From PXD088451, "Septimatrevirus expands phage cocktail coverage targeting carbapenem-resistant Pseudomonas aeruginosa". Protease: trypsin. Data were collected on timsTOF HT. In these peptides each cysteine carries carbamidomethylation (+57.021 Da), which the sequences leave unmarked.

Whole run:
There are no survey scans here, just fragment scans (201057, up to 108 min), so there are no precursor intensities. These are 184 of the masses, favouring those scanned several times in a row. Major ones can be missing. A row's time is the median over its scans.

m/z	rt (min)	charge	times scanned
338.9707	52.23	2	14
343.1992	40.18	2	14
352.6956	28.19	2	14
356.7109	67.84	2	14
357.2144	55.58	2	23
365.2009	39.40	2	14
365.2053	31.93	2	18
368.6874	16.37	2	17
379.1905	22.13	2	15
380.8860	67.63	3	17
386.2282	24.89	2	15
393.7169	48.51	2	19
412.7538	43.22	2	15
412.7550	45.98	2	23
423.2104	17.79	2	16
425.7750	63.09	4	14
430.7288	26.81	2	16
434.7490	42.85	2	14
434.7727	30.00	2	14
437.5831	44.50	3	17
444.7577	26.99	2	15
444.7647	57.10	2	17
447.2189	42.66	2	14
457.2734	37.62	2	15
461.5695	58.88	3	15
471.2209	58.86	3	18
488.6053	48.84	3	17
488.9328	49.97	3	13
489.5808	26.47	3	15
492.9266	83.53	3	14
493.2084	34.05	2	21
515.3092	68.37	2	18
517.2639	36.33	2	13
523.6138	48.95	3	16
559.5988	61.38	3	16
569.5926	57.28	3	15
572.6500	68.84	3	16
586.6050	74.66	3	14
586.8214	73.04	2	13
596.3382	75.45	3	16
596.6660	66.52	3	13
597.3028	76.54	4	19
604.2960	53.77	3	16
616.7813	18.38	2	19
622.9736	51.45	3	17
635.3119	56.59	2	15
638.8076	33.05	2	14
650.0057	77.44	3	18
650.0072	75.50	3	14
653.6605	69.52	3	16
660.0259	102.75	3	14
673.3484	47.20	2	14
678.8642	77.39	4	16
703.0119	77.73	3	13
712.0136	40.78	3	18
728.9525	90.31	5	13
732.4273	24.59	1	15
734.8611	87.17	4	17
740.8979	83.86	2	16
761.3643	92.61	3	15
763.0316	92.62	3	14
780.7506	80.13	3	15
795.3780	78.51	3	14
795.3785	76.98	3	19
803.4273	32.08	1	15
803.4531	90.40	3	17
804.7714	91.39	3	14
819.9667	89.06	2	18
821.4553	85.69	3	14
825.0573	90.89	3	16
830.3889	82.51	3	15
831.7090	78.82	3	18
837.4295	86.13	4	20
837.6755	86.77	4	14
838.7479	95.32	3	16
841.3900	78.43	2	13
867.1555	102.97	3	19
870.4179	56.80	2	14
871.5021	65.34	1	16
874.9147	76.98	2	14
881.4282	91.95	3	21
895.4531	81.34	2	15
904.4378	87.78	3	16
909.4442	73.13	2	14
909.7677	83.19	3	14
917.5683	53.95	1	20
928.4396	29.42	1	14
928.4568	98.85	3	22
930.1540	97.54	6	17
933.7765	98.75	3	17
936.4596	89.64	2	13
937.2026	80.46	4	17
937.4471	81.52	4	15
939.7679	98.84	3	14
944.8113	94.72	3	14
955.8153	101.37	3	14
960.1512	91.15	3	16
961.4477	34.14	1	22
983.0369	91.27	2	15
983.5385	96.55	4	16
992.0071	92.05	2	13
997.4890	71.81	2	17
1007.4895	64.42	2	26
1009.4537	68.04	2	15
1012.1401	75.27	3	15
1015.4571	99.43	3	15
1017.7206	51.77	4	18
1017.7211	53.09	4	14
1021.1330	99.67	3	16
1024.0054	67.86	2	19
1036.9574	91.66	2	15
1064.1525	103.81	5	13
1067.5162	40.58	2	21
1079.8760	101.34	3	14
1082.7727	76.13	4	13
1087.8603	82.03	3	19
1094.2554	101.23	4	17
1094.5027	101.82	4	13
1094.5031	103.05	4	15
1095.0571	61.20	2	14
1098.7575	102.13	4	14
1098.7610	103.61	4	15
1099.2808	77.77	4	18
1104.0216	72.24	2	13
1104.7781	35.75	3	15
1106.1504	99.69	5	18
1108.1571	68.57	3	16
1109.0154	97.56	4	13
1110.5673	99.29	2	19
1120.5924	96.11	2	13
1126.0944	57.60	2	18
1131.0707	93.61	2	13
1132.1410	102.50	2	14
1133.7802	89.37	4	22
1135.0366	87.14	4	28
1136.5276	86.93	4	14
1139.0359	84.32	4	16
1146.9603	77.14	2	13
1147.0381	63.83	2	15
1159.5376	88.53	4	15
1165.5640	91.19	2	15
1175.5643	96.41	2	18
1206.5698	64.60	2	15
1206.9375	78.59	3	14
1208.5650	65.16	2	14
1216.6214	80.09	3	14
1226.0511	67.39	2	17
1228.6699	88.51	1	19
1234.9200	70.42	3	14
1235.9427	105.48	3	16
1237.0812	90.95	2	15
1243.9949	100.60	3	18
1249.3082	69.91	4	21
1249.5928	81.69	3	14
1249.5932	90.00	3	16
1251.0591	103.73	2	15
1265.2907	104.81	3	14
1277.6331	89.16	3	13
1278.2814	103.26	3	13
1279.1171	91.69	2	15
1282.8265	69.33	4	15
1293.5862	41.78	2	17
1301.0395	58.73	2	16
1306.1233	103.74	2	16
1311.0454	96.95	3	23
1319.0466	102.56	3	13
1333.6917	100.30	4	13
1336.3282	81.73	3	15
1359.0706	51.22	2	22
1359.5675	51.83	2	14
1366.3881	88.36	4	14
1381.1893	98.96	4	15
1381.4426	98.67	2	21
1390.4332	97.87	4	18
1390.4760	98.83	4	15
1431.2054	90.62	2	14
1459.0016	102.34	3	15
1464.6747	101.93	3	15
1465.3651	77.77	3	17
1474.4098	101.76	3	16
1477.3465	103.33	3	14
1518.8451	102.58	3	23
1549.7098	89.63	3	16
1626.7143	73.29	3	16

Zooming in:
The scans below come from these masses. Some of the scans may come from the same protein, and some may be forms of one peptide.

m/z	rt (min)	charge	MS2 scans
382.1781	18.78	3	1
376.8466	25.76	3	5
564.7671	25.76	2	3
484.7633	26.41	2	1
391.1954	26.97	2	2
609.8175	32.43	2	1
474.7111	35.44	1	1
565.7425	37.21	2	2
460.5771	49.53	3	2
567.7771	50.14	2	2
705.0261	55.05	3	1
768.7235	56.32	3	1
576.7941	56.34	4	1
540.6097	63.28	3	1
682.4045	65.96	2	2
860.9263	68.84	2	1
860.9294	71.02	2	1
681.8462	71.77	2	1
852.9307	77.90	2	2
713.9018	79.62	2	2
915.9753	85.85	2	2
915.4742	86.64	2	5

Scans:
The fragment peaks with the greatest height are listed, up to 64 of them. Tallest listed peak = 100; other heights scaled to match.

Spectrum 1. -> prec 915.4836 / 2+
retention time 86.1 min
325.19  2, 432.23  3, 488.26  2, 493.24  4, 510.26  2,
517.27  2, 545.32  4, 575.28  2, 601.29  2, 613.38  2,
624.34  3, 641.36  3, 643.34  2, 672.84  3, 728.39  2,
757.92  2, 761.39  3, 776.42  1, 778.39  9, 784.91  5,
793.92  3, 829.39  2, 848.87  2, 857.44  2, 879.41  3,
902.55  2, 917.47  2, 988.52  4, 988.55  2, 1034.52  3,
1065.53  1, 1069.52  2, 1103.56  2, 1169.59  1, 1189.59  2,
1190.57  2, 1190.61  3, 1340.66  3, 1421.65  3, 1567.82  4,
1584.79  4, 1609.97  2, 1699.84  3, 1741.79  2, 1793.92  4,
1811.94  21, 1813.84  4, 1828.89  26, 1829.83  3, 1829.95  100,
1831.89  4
First choice: QGALSALSNGGLSELWAR 0.90
Fragment assignments: 432.23 -> y3; 510.26 -> b6-H2O; 545.32 -> y4; 624.34 -> b7-NH3; 641.36 -> b7; 728.39 -> b8; 761.39 -> y6; 988.52 -> y9; 1189.59 -> y11; 1584.79 -> b16; 1829.95 -> p

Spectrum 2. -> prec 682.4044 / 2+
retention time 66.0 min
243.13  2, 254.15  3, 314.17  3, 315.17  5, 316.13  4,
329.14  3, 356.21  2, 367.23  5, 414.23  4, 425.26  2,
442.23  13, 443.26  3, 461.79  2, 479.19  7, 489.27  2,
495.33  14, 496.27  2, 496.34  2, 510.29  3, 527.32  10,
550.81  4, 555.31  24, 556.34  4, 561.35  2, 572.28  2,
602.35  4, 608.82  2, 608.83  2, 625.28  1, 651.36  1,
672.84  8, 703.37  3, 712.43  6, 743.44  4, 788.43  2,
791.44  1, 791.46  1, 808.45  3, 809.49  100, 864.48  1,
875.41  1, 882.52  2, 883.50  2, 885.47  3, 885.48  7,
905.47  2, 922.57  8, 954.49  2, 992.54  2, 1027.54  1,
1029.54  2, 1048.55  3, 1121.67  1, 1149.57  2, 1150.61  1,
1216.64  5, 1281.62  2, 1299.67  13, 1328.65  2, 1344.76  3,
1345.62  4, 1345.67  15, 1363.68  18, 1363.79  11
First choice: LEAQLPGVLKPQA 0.99
Fragment assignments: 243.13 -> b2; 254.15 -> int PGV; 314.17 -> b3; 315.17 -> y3; 329.14 -> int EAQ; 367.23 -> int LPGV; 442.23 -> b4; 443.26 -> y4; 461.79 -> y9^2; 495.33 -> int PGVLK; 527.32 -> a5; 555.31 -> b5; 556.34 -> y5; 561.35 -> y11^2; 712.43 -> y7; 791.44 -> b8-NH3; 808.45 -> b8; 809.49 -> y8; 922.57 -> y9; 1121.67 -> y11; 1363.79 -> p

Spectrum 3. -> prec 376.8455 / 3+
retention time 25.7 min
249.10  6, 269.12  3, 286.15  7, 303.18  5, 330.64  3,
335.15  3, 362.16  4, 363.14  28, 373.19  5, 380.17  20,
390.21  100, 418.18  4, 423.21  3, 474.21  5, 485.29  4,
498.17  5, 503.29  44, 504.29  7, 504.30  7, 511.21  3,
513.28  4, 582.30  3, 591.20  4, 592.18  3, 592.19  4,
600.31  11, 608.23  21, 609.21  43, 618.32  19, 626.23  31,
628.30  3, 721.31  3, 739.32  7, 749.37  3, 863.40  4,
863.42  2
First choice: QHNMDLSQR 0.99
Fragment assignments: 249.10 -> b2-NH3; 286.15 -> y2-NH3; 303.18 -> y2; 362.16 -> b3-H2O; 363.14 -> b3-NH3; 373.19 -> y3-NH3; 380.17 -> b3; 390.21 -> y3; 423.21 -> y7-H2O^2; 485.29 -> y4-H2O; 503.29 -> y4; 511.21 -> b4; 600.31 -> y5-H2O; 608.23 -> b5-H2O; 609.21 -> b5-NH3; 618.32 -> y5; 626.23 -> b5; 721.31 -> b6-H2O; 739.32 -> b6; 749.37 -> y6; 863.40 -> y7

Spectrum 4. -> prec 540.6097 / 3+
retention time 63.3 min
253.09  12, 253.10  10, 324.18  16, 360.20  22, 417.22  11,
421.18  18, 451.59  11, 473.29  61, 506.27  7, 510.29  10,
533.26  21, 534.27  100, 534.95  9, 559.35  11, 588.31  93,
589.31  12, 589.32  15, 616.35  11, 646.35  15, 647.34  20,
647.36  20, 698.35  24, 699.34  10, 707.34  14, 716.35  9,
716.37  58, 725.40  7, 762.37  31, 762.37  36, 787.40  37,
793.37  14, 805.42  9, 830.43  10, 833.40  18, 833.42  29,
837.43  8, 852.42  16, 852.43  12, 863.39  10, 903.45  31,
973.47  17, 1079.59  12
First choice: HDPALLDAAQDLGAGR 0.99
Fragment assignments: 253.09 -> b2; 324.18 -> b6^2; 360.20 -> y4; 417.22 -> b8^2; 421.18 -> b4; 473.29 -> y5; 506.27 -> a5; 510.29 -> int PALLD; 534.27 -> b5; 588.31 -> y6; 647.36 -> b6; 698.35 -> y7-H2O; 699.34 -> y7-NH3; 716.37 -> y7; 762.37 -> b7; 787.40 -> y8; 805.42 -> a8; 833.42 -> b8; 973.47 -> y10

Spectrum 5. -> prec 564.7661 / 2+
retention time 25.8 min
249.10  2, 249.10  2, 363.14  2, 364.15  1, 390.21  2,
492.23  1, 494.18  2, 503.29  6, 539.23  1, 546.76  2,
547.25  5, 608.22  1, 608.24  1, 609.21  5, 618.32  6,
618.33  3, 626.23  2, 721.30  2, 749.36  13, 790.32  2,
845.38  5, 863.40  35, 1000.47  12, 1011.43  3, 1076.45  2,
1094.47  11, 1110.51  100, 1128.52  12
The same neutral mass as scan 3, at another charge and at about the same time. The peaks in common include that scan's b5, y3, y4, y5, y6 and y7.
First choice: QHNMDLSQR 0.99
Fragment assignments: 249.10 -> b2-NH3; 363.14 -> b3-NH3; 390.21 -> y3; 492.23 -> y8-NH3^2; 494.18 -> b4-NH3; 503.29 -> y4; 608.22 -> b5-H2O; 609.21 -> b5-NH3; 618.32 -> y5; 626.23 -> b5; 721.30 -> b6-H2O; 749.36 -> y6; 863.40 -> y7; 1000.47 -> y8; 1128.52 -> p

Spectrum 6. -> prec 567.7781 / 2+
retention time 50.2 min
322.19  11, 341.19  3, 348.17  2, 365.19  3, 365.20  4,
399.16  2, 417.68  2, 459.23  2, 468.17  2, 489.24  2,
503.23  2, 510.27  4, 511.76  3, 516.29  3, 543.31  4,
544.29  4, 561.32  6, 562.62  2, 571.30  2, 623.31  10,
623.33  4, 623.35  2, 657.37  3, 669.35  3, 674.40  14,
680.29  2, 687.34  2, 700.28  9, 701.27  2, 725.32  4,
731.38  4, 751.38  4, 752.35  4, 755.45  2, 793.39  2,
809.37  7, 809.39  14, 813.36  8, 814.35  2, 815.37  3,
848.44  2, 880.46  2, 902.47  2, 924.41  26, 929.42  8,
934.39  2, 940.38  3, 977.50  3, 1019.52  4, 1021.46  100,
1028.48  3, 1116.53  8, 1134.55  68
First choice: LPDGESVDFR 0.99
Fragment assignments: 322.19 -> y2; 623.31 -> y5; 752.35 -> y6; 809.39 -> y7; 813.36 -> b8; 924.41 -> y8; 1021.46 -> y9; 1134.55 -> p

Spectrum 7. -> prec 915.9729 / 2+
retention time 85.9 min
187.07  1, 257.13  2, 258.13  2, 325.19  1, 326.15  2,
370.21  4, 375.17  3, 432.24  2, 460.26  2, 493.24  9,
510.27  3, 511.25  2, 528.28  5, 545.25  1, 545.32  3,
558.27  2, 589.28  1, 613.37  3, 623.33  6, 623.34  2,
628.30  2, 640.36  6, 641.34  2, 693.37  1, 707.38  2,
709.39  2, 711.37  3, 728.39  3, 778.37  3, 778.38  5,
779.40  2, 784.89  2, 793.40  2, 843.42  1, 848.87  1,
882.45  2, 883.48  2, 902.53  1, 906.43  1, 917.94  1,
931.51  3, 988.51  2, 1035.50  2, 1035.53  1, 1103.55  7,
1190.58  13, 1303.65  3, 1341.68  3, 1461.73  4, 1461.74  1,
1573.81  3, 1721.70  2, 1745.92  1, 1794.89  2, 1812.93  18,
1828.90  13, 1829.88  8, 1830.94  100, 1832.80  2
Relative to scan 1, this peptide measures about 0.98 Da heavier. Shared peaks include scan 1's b8, y3, y4 and y9. Shifted by that mass: that scan's y11 to 1190.58.
First choice: QGALSALSN(+0.98)GGLSELWAR 0.99
Fragment assignments: 257.13 -> b3; 370.21 -> b4; 432.24 -> y3; 510.27 -> b6-H2O; 511.25 -> b6-NH3; 528.28 -> b6; 545.32 -> y4; 623.34 -> b7-H2O; 711.37 -> b8-NH3; 728.39 -> b8; 779.40 -> y15-NH3^2; 843.42 -> b9; 882.45 -> b10-H2O; 931.51 -> y8; 988.51 -> y9; 1103.55 -> y10; 1190.58 -> y11; 1303.65 -> y12; 1461.73 -> y14; 1830.94 -> p

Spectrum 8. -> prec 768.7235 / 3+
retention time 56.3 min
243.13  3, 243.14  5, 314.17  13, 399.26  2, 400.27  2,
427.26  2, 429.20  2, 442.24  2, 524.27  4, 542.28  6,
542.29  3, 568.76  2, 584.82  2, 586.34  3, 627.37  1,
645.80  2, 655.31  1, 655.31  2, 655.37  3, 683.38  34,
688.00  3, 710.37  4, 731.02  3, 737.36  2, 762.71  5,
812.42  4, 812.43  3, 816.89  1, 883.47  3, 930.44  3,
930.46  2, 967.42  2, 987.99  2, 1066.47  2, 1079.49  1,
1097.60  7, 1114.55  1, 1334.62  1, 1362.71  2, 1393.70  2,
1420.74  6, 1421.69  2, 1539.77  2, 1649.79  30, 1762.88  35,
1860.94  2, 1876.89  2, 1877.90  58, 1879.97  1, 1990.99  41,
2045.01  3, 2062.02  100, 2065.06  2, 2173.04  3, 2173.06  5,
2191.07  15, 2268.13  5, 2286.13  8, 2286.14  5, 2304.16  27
First choice: LEALDLDDGGHATLAEPGEKPR 0.99
Fragment assignments: 243.13 -> b2; 314.17 -> b3; 400.27 -> y3; 427.26 -> b4; 429.20 -> int EALD; 442.24 -> y8^2; 524.27 -> b5-H2O; 542.28 -> b5; 568.76 -> b11^2; 584.82 -> y11^2; 627.37 -> a6; 645.80 -> b13-H2O^2; 655.37 -> b6; 683.38 -> y6; 710.37 -> y14^2; 762.71 -> p-H2O^3; 812.43 -> y7; 816.89 -> y16-NH3^2; 883.47 -> y8; 1097.60 -> y10; 1362.71 -> y13; 1393.70 -> a14; 1421.69 -> b14; 1649.79 -> y16; 1762.88 -> y17; 1877.90 -> y18; 1990.99 -> y19; 2045.01 -> y20-NH3; 2062.02 -> y20; 2173.06 -> y21-H2O; 2191.07 -> y21; 2304.16 -> p

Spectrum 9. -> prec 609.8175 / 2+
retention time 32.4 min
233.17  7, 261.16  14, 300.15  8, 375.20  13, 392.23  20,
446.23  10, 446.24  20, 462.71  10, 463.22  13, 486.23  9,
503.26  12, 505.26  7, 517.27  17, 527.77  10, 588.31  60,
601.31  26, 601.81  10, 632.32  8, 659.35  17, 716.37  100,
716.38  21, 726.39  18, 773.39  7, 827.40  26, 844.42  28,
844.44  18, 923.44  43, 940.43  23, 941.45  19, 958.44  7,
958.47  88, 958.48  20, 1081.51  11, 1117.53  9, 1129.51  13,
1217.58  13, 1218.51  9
First choice: FLNQGAAAGQGGK 0.99
Fragment assignments: 233.17 -> a2; 261.16 -> b2; 375.20 -> b3; 446.24 -> y5; 486.23 -> b4-NH3; 503.26 -> b4; 517.27 -> y6; 527.77 -> y12-NH3^2; 588.31 -> y7; 659.35 -> y8; 716.37 -> y9; 773.39 -> b8; 827.40 -> y10-NH3; 844.42 -> y10; 941.45 -> b10-NH3; 958.47 -> b10

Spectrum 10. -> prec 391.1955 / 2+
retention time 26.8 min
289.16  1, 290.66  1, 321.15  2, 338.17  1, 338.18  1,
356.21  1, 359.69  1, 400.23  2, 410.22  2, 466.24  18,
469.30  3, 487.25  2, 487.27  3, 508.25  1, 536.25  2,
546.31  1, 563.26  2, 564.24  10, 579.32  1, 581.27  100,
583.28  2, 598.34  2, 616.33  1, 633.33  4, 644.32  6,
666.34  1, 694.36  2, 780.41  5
First choice: unassigned

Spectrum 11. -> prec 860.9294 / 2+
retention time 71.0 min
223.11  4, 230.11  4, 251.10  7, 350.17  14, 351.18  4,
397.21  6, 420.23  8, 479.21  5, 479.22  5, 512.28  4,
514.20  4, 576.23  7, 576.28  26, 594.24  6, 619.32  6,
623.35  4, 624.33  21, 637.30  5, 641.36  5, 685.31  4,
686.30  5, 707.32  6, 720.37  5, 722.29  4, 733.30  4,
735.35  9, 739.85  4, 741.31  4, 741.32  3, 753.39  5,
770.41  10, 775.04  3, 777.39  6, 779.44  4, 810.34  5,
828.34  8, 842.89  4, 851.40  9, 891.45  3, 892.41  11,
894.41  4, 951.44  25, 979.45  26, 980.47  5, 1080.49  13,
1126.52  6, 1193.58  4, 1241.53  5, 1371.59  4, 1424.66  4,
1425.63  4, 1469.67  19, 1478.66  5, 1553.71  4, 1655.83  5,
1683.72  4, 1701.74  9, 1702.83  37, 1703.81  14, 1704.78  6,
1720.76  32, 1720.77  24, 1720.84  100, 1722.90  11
First choice: QTIANLEPFMPQGM(+15.99)K 0.90
Fragment assignments: 230.11 -> b2; 397.21 -> b4-NH3; 512.28 -> y5-CH4SO; 576.28 -> y5; 623.35 -> b6-H2O; 624.33 -> b6-NH3; 641.36 -> b6; 707.32 -> y6; 770.41 -> b7; 951.44 -> y8; 1080.49 -> y9; 1193.58 -> y10; 1720.84 -> p
Looks chimeric with: SYVEDFSNGTAGALCK/2 at m/z 859.88, with 251.10 -> b2; 350.17 -> b3; 420.23 -> y3; 479.21 -> b4; 594.24 -> b5; 619.32 -> y6; 720.37 -> y7; 741.31 -> b6; 777.39 -> y8; 828.34 -> b7

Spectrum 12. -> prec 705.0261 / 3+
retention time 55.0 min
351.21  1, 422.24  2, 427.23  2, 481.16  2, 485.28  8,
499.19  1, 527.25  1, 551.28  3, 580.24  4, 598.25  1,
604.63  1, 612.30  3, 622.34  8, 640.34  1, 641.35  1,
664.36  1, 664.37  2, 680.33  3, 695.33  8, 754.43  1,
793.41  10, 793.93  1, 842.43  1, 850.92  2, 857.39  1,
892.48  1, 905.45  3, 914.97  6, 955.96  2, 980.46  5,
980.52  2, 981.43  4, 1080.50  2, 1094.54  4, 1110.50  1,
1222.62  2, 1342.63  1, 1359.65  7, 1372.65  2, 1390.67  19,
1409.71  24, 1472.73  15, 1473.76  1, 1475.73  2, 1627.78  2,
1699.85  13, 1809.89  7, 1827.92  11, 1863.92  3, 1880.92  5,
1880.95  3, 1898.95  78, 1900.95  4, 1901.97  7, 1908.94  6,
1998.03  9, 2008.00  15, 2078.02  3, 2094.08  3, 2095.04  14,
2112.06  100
First choice: NVAQNIIHIEGDADHPVNR via the M+1 peak 0.98
Fragment assignments: 427.23 -> int AQNI; 485.28 -> y4; 527.25 -> b5; 622.34 -> y5; 640.34 -> b6; 680.33 -> y12^2; 793.41 -> y14^2; 905.45 -> y16-H2O^2; 980.46 -> y9; 1359.65 -> y12; 1472.73 -> y13; 1627.78 -> b15; 1699.85 -> y15; 1809.89 -> y16-H2O; 1827.92 -> y16; 1880.95 -> y17-H2O; 1898.95 -> y17; 1998.03 -> y18; 2112.06 -> p

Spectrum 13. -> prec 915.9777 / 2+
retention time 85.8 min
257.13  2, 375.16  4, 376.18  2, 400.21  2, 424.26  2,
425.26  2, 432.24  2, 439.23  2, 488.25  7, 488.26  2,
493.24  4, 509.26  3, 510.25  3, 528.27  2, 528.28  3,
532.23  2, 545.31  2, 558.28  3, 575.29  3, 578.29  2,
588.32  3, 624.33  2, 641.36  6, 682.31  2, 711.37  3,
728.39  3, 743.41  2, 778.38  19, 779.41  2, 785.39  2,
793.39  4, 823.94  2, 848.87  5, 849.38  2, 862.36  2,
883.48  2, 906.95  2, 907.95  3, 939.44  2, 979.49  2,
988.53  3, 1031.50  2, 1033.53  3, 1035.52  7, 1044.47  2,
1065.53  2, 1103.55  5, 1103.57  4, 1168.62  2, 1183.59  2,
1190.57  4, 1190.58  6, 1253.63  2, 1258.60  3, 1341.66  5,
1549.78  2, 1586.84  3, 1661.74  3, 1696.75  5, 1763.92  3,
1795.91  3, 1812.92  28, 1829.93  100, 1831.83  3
Same precursor as scan 7 and at about the same time. The peaks in common include that scan's b6, b8, y3, y4, y10 and y11.
First choice: QGALSALSN(+0.98)GGLSELWAR 0.90
Fragment assignments: 432.24 -> y3; 439.23 -> b5-H2O; 528.28 -> b6; 545.31 -> y4; 624.33 -> b7-NH3; 641.36 -> b7; 711.37 -> b8-NH3; 728.39 -> b8; 779.41 -> y15-NH3^2; 906.95 -> p-H2O^2; 939.44 -> b11-H2O; 988.53 -> y9; 1103.55 -> y10; 1190.58 -> y11

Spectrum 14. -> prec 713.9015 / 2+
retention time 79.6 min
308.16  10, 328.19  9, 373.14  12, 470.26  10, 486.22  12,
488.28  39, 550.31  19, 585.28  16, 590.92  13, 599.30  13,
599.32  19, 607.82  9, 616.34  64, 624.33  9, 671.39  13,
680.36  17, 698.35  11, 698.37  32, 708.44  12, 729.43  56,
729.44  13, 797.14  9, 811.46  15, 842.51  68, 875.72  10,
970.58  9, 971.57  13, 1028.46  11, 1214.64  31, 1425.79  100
First choice: LVDEQLLQELAR 0.99
Fragment assignments: 328.19 -> b3; 373.14 -> int DEQ; 486.22 -> int DEQL; 488.28 -> y4; 550.31 -> y9^2; 585.28 -> b5; 599.32 -> y5-NH3; 607.82 -> y10^2; 616.34 -> y5; 680.36 -> b6-H2O; 698.37 -> b6; 729.43 -> y6; 811.46 -> b7; 842.51 -> y7; 970.58 -> y8; 1214.64 -> y10

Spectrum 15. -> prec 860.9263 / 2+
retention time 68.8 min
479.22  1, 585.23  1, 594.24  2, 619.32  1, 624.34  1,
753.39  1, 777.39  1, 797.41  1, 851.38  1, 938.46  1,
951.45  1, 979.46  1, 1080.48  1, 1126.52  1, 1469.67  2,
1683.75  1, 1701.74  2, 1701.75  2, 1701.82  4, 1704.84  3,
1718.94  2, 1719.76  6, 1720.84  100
First choice: QTIANLEPFMPQGM(+15.99)K 0.35 or QTIANLEPFM(+15.99)PQGMK 0.25
These differ only in where the modification sits.
Fragment assignments for the leading candidate: 479.22 -> y4; 624.34 -> b6-NH3; 753.39 -> b7-NH3; 951.45 -> y8; 1080.48 -> y9; 1720.84 -> p

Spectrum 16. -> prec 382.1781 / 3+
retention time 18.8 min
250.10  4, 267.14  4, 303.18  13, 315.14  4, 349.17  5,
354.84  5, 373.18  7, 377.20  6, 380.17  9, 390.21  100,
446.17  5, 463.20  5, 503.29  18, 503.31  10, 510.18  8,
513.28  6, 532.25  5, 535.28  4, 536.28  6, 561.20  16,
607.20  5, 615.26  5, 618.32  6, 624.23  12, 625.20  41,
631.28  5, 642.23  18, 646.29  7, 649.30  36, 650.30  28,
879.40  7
Compared with scan 5, the neutral mass is about 15.99 Da heavier. Shared peaks include that scan's y3, y4 and y5. Moved by the same mass: scan 5's b5 to 642.23, y7 to 879.40.
First choice: QHNM(+15.99)DLSQR 0.99
Fragment assignments: 303.18 -> y2; 373.18 -> y3-NH3; 380.17 -> b3; 390.21 -> y3; 463.20 -> b4-CH4SO; 503.29 -> y4; 510.18 -> b4-NH3; 618.32 -> y5; 624.23 -> b5-H2O; 625.20 -> b5-NH3; 642.23 -> b5; 879.40 -> y7

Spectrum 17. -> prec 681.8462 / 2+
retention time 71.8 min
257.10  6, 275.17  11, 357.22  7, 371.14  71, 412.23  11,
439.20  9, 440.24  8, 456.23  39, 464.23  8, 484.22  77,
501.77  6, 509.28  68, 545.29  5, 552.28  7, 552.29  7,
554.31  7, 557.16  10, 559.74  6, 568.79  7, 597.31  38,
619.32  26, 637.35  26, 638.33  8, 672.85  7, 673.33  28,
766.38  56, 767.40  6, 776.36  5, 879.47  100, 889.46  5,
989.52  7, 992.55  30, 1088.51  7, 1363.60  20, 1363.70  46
First choice: CIN(-17.03)LLEQPHAGK 0.75
Fragment assignments: 275.17 -> y3; 371.14 -> b3; 412.23 -> y4; 440.24 -> y8^2; 456.23 -> a4; 484.22 -> b4; 509.28 -> y5; 545.29 -> y10^2; 597.31 -> b5; 637.35 -> y6; 672.85 -> p-H2O^2; 673.33 -> p-NH3^2; 766.38 -> y7; 879.47 -> y8; 992.55 -> y9; 1088.51 -> b9

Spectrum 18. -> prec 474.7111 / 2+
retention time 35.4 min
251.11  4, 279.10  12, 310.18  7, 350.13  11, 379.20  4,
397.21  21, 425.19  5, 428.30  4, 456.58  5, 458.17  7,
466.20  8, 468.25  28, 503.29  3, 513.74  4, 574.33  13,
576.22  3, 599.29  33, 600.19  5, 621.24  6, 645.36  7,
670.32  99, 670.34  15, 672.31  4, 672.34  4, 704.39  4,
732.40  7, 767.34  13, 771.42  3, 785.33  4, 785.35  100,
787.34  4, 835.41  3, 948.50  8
First choice: YDAMASYK 0.99
Fragment assignments: 251.11 -> a2; 279.10 -> b2; 310.18 -> y2; 350.13 -> b3; 379.20 -> y3-H2O; 397.21 -> y3; 466.20 -> p-NH3^2; 468.25 -> y4; 599.29 -> y5; 621.24 -> b6-H2O; 670.32 -> y6; 767.34 -> y7-H2O; 785.35 -> y7

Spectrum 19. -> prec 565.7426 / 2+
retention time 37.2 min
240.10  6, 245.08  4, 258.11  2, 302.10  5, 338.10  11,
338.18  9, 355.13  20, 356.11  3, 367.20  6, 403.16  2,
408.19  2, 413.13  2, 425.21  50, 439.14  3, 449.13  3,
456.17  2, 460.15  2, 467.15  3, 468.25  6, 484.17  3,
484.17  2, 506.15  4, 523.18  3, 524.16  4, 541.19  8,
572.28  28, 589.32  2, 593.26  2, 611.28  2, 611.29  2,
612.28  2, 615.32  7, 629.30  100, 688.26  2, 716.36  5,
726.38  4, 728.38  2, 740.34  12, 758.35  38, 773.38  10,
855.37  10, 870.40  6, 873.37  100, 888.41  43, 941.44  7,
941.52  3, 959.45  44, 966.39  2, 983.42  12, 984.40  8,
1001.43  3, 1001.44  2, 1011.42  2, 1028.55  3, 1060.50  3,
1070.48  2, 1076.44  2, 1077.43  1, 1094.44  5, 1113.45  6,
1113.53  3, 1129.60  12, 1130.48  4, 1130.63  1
First choice: EQDEGFSYR 0.99
Fragment assignments: 240.10 -> b2-H2O; 245.08 -> int DE; 258.11 -> b2; 302.10 -> int DEG; 338.18 -> y2; 355.13 -> b3-H2O; 356.11 -> b3-NH3; 408.19 -> y3-NH3; 425.21 -> y3; 484.17 -> b4-H2O; 541.19 -> b5-H2O; 572.28 -> y4; 611.29 -> y5-H2O; 612.28 -> y5-NH3; 629.30 -> y5; 688.26 -> b6-H2O; 740.34 -> y6-H2O; 758.35 -> y6; 855.37 -> y7-H2O; 873.37 -> y7; 983.42 -> y8-H2O; 984.40 -> y8-NH3; 1001.43 -> y8; 1130.48 -> p

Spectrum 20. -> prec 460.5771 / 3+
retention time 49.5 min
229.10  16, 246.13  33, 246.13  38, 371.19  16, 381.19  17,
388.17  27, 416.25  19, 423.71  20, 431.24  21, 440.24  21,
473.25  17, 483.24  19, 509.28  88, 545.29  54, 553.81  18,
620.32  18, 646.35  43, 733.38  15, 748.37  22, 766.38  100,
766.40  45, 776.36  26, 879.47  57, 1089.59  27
First choice: CINLLEQPHAGK 0.90
Fragment assignments: 246.13 -> a2; 388.17 -> b3; 440.24 -> y8^2; 483.24 -> b4-H2O; 509.28 -> y5; 545.29 -> y10-NH3^2; 553.81 -> y10^2; 620.32 -> y6-NH3; 748.37 -> y7-H2O; 766.38 -> y7; 879.47 -> y8

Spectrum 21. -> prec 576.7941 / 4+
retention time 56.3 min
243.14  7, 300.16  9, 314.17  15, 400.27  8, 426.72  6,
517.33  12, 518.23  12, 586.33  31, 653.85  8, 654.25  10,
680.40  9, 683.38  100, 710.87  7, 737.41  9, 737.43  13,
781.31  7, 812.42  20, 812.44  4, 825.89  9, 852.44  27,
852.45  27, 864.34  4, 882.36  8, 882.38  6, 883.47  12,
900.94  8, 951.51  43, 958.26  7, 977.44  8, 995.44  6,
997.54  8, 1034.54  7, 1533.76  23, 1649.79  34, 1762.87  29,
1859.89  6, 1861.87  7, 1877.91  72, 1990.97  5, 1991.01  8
The same neutral mass as scan 8, at another charge and at about the same time. Shared peaks include that scan's y3, y6, y7, y8, y16, y17, y18 and y19.
First choice: LEALDLDDGGHATLAEPGEKPR 0.90
Fragment assignments: 243.14 -> b2; 314.17 -> b3; 400.27 -> y3; 586.33 -> y5; 683.38 -> y6; 812.42 -> y7; 883.47 -> y8; 1649.79 -> y16; 1762.87 -> y17; 1859.89 -> y18-H2O; 1877.91 -> y18; 1990.97 -> y19

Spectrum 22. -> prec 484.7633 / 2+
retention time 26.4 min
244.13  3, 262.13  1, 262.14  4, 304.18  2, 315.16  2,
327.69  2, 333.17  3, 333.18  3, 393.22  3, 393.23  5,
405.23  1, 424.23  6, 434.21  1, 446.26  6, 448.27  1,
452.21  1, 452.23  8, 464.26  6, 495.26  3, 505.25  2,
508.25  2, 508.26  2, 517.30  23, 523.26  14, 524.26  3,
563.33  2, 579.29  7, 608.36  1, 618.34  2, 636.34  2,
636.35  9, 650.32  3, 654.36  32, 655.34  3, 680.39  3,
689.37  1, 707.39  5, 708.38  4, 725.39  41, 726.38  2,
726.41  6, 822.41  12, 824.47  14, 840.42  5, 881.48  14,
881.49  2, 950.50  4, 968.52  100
First choice: SGVAHALADK 0.99
Fragment assignments: 244.13 -> b3; 262.13 -> b6^2; 262.14 -> y2; 315.16 -> b4; 327.69 -> y6^2; 333.18 -> y3; 393.23 -> int AHAL; 424.23 -> a5; 434.21 -> b5-H2O; 446.26 -> y4; 452.23 -> b5; 505.25 -> b6-H2O; 517.30 -> y5; 523.26 -> b6; 618.34 -> b7-H2O; 636.35 -> b7; 654.36 -> y6; 689.37 -> b8-H2O; 707.39 -> b8; 708.38 -> y7-NH3; 725.39 -> y7; 822.41 -> b9; 824.47 -> y8; 881.48 -> y9; 968.52 -> p

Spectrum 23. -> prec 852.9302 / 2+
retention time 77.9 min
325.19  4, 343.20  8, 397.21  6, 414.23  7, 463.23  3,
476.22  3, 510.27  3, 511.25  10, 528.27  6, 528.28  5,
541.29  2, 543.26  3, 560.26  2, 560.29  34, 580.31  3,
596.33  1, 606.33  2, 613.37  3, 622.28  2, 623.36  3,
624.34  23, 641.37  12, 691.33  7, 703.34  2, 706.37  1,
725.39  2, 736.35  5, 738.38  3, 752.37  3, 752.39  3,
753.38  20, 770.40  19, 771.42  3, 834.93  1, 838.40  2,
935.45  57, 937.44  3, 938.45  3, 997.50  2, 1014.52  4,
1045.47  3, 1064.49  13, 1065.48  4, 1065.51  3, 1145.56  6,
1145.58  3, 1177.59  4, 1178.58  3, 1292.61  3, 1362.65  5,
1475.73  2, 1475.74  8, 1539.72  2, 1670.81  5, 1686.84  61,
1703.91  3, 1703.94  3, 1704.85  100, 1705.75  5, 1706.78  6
Compared with scan 11, this peptide measures about 16.00 Da lighter. The peaks in common include that scan's b6 and b7. Moved by the same mass: that scan's y5 to 560.29, y6 to 691.33, y8 to 935.45, y9 to 1064.49.
First choice: QTIANLEPFMPQGMK 0.99
Fragment assignments: 325.19 -> b3-H2O; 343.20 -> b3; 397.21 -> b4-NH3; 414.23 -> b4; 463.23 -> y4; 510.27 -> b5-H2O; 511.25 -> b5-NH3; 528.27 -> b5; 543.26 -> y5-NH3; 560.29 -> y5; 613.37 -> a6; 623.36 -> b6-H2O; 624.34 -> b6-NH3; 641.37 -> b6; 691.33 -> y6; 738.38 -> y13^2; 752.39 -> b7-H2O; 753.38 -> b7-NH3; 770.40 -> b7; 838.40 -> y7; 935.45 -> y8; 997.50 -> b9-NH3; 1014.52 -> b9; 1064.49 -> y9; 1145.56 -> b10; 1362.65 -> y12; 1475.74 -> y13; 1704.85 -> p

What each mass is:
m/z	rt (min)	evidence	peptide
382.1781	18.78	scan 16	QHNM(+15.99)DLSQR
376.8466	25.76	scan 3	QHNMDLSQR
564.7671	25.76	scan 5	QHNMDLSQR
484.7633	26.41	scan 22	SGVAHALADK
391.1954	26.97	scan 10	unknown
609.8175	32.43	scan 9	FLNQGAAAGQGGK
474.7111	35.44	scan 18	YDAMASYK
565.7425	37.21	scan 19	EQDEGFSYR
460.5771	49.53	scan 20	CINLLEQPHAGK
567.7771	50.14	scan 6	LPDGESVDFR
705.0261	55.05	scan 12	NVAQNIIHIEGDADHPVNR via the M+1 peak
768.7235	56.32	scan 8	LEALDLDDGGHATLAEPGEKPR
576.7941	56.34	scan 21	LEALDLDDGGHATLAEPGEKPR
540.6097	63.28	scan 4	HDPALLDAAQDLGAGR
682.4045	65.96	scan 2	LEAQLPGVLKPQA
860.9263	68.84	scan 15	QTIANLEPFMPQGM(+15.99)K (only a guess)
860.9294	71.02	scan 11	QTIANLEPFMPQGM(+15.99)K
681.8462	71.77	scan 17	CIN(-17.03)LLEQPHAGK (uncertain)
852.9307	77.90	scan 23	QTIANLEPFMPQGMK
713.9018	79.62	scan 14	LVDEQLLQELAR
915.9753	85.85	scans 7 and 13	QGALSALSN(+0.98)GGLSELWAR
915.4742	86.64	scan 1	QGALSALSNGGLSELWAR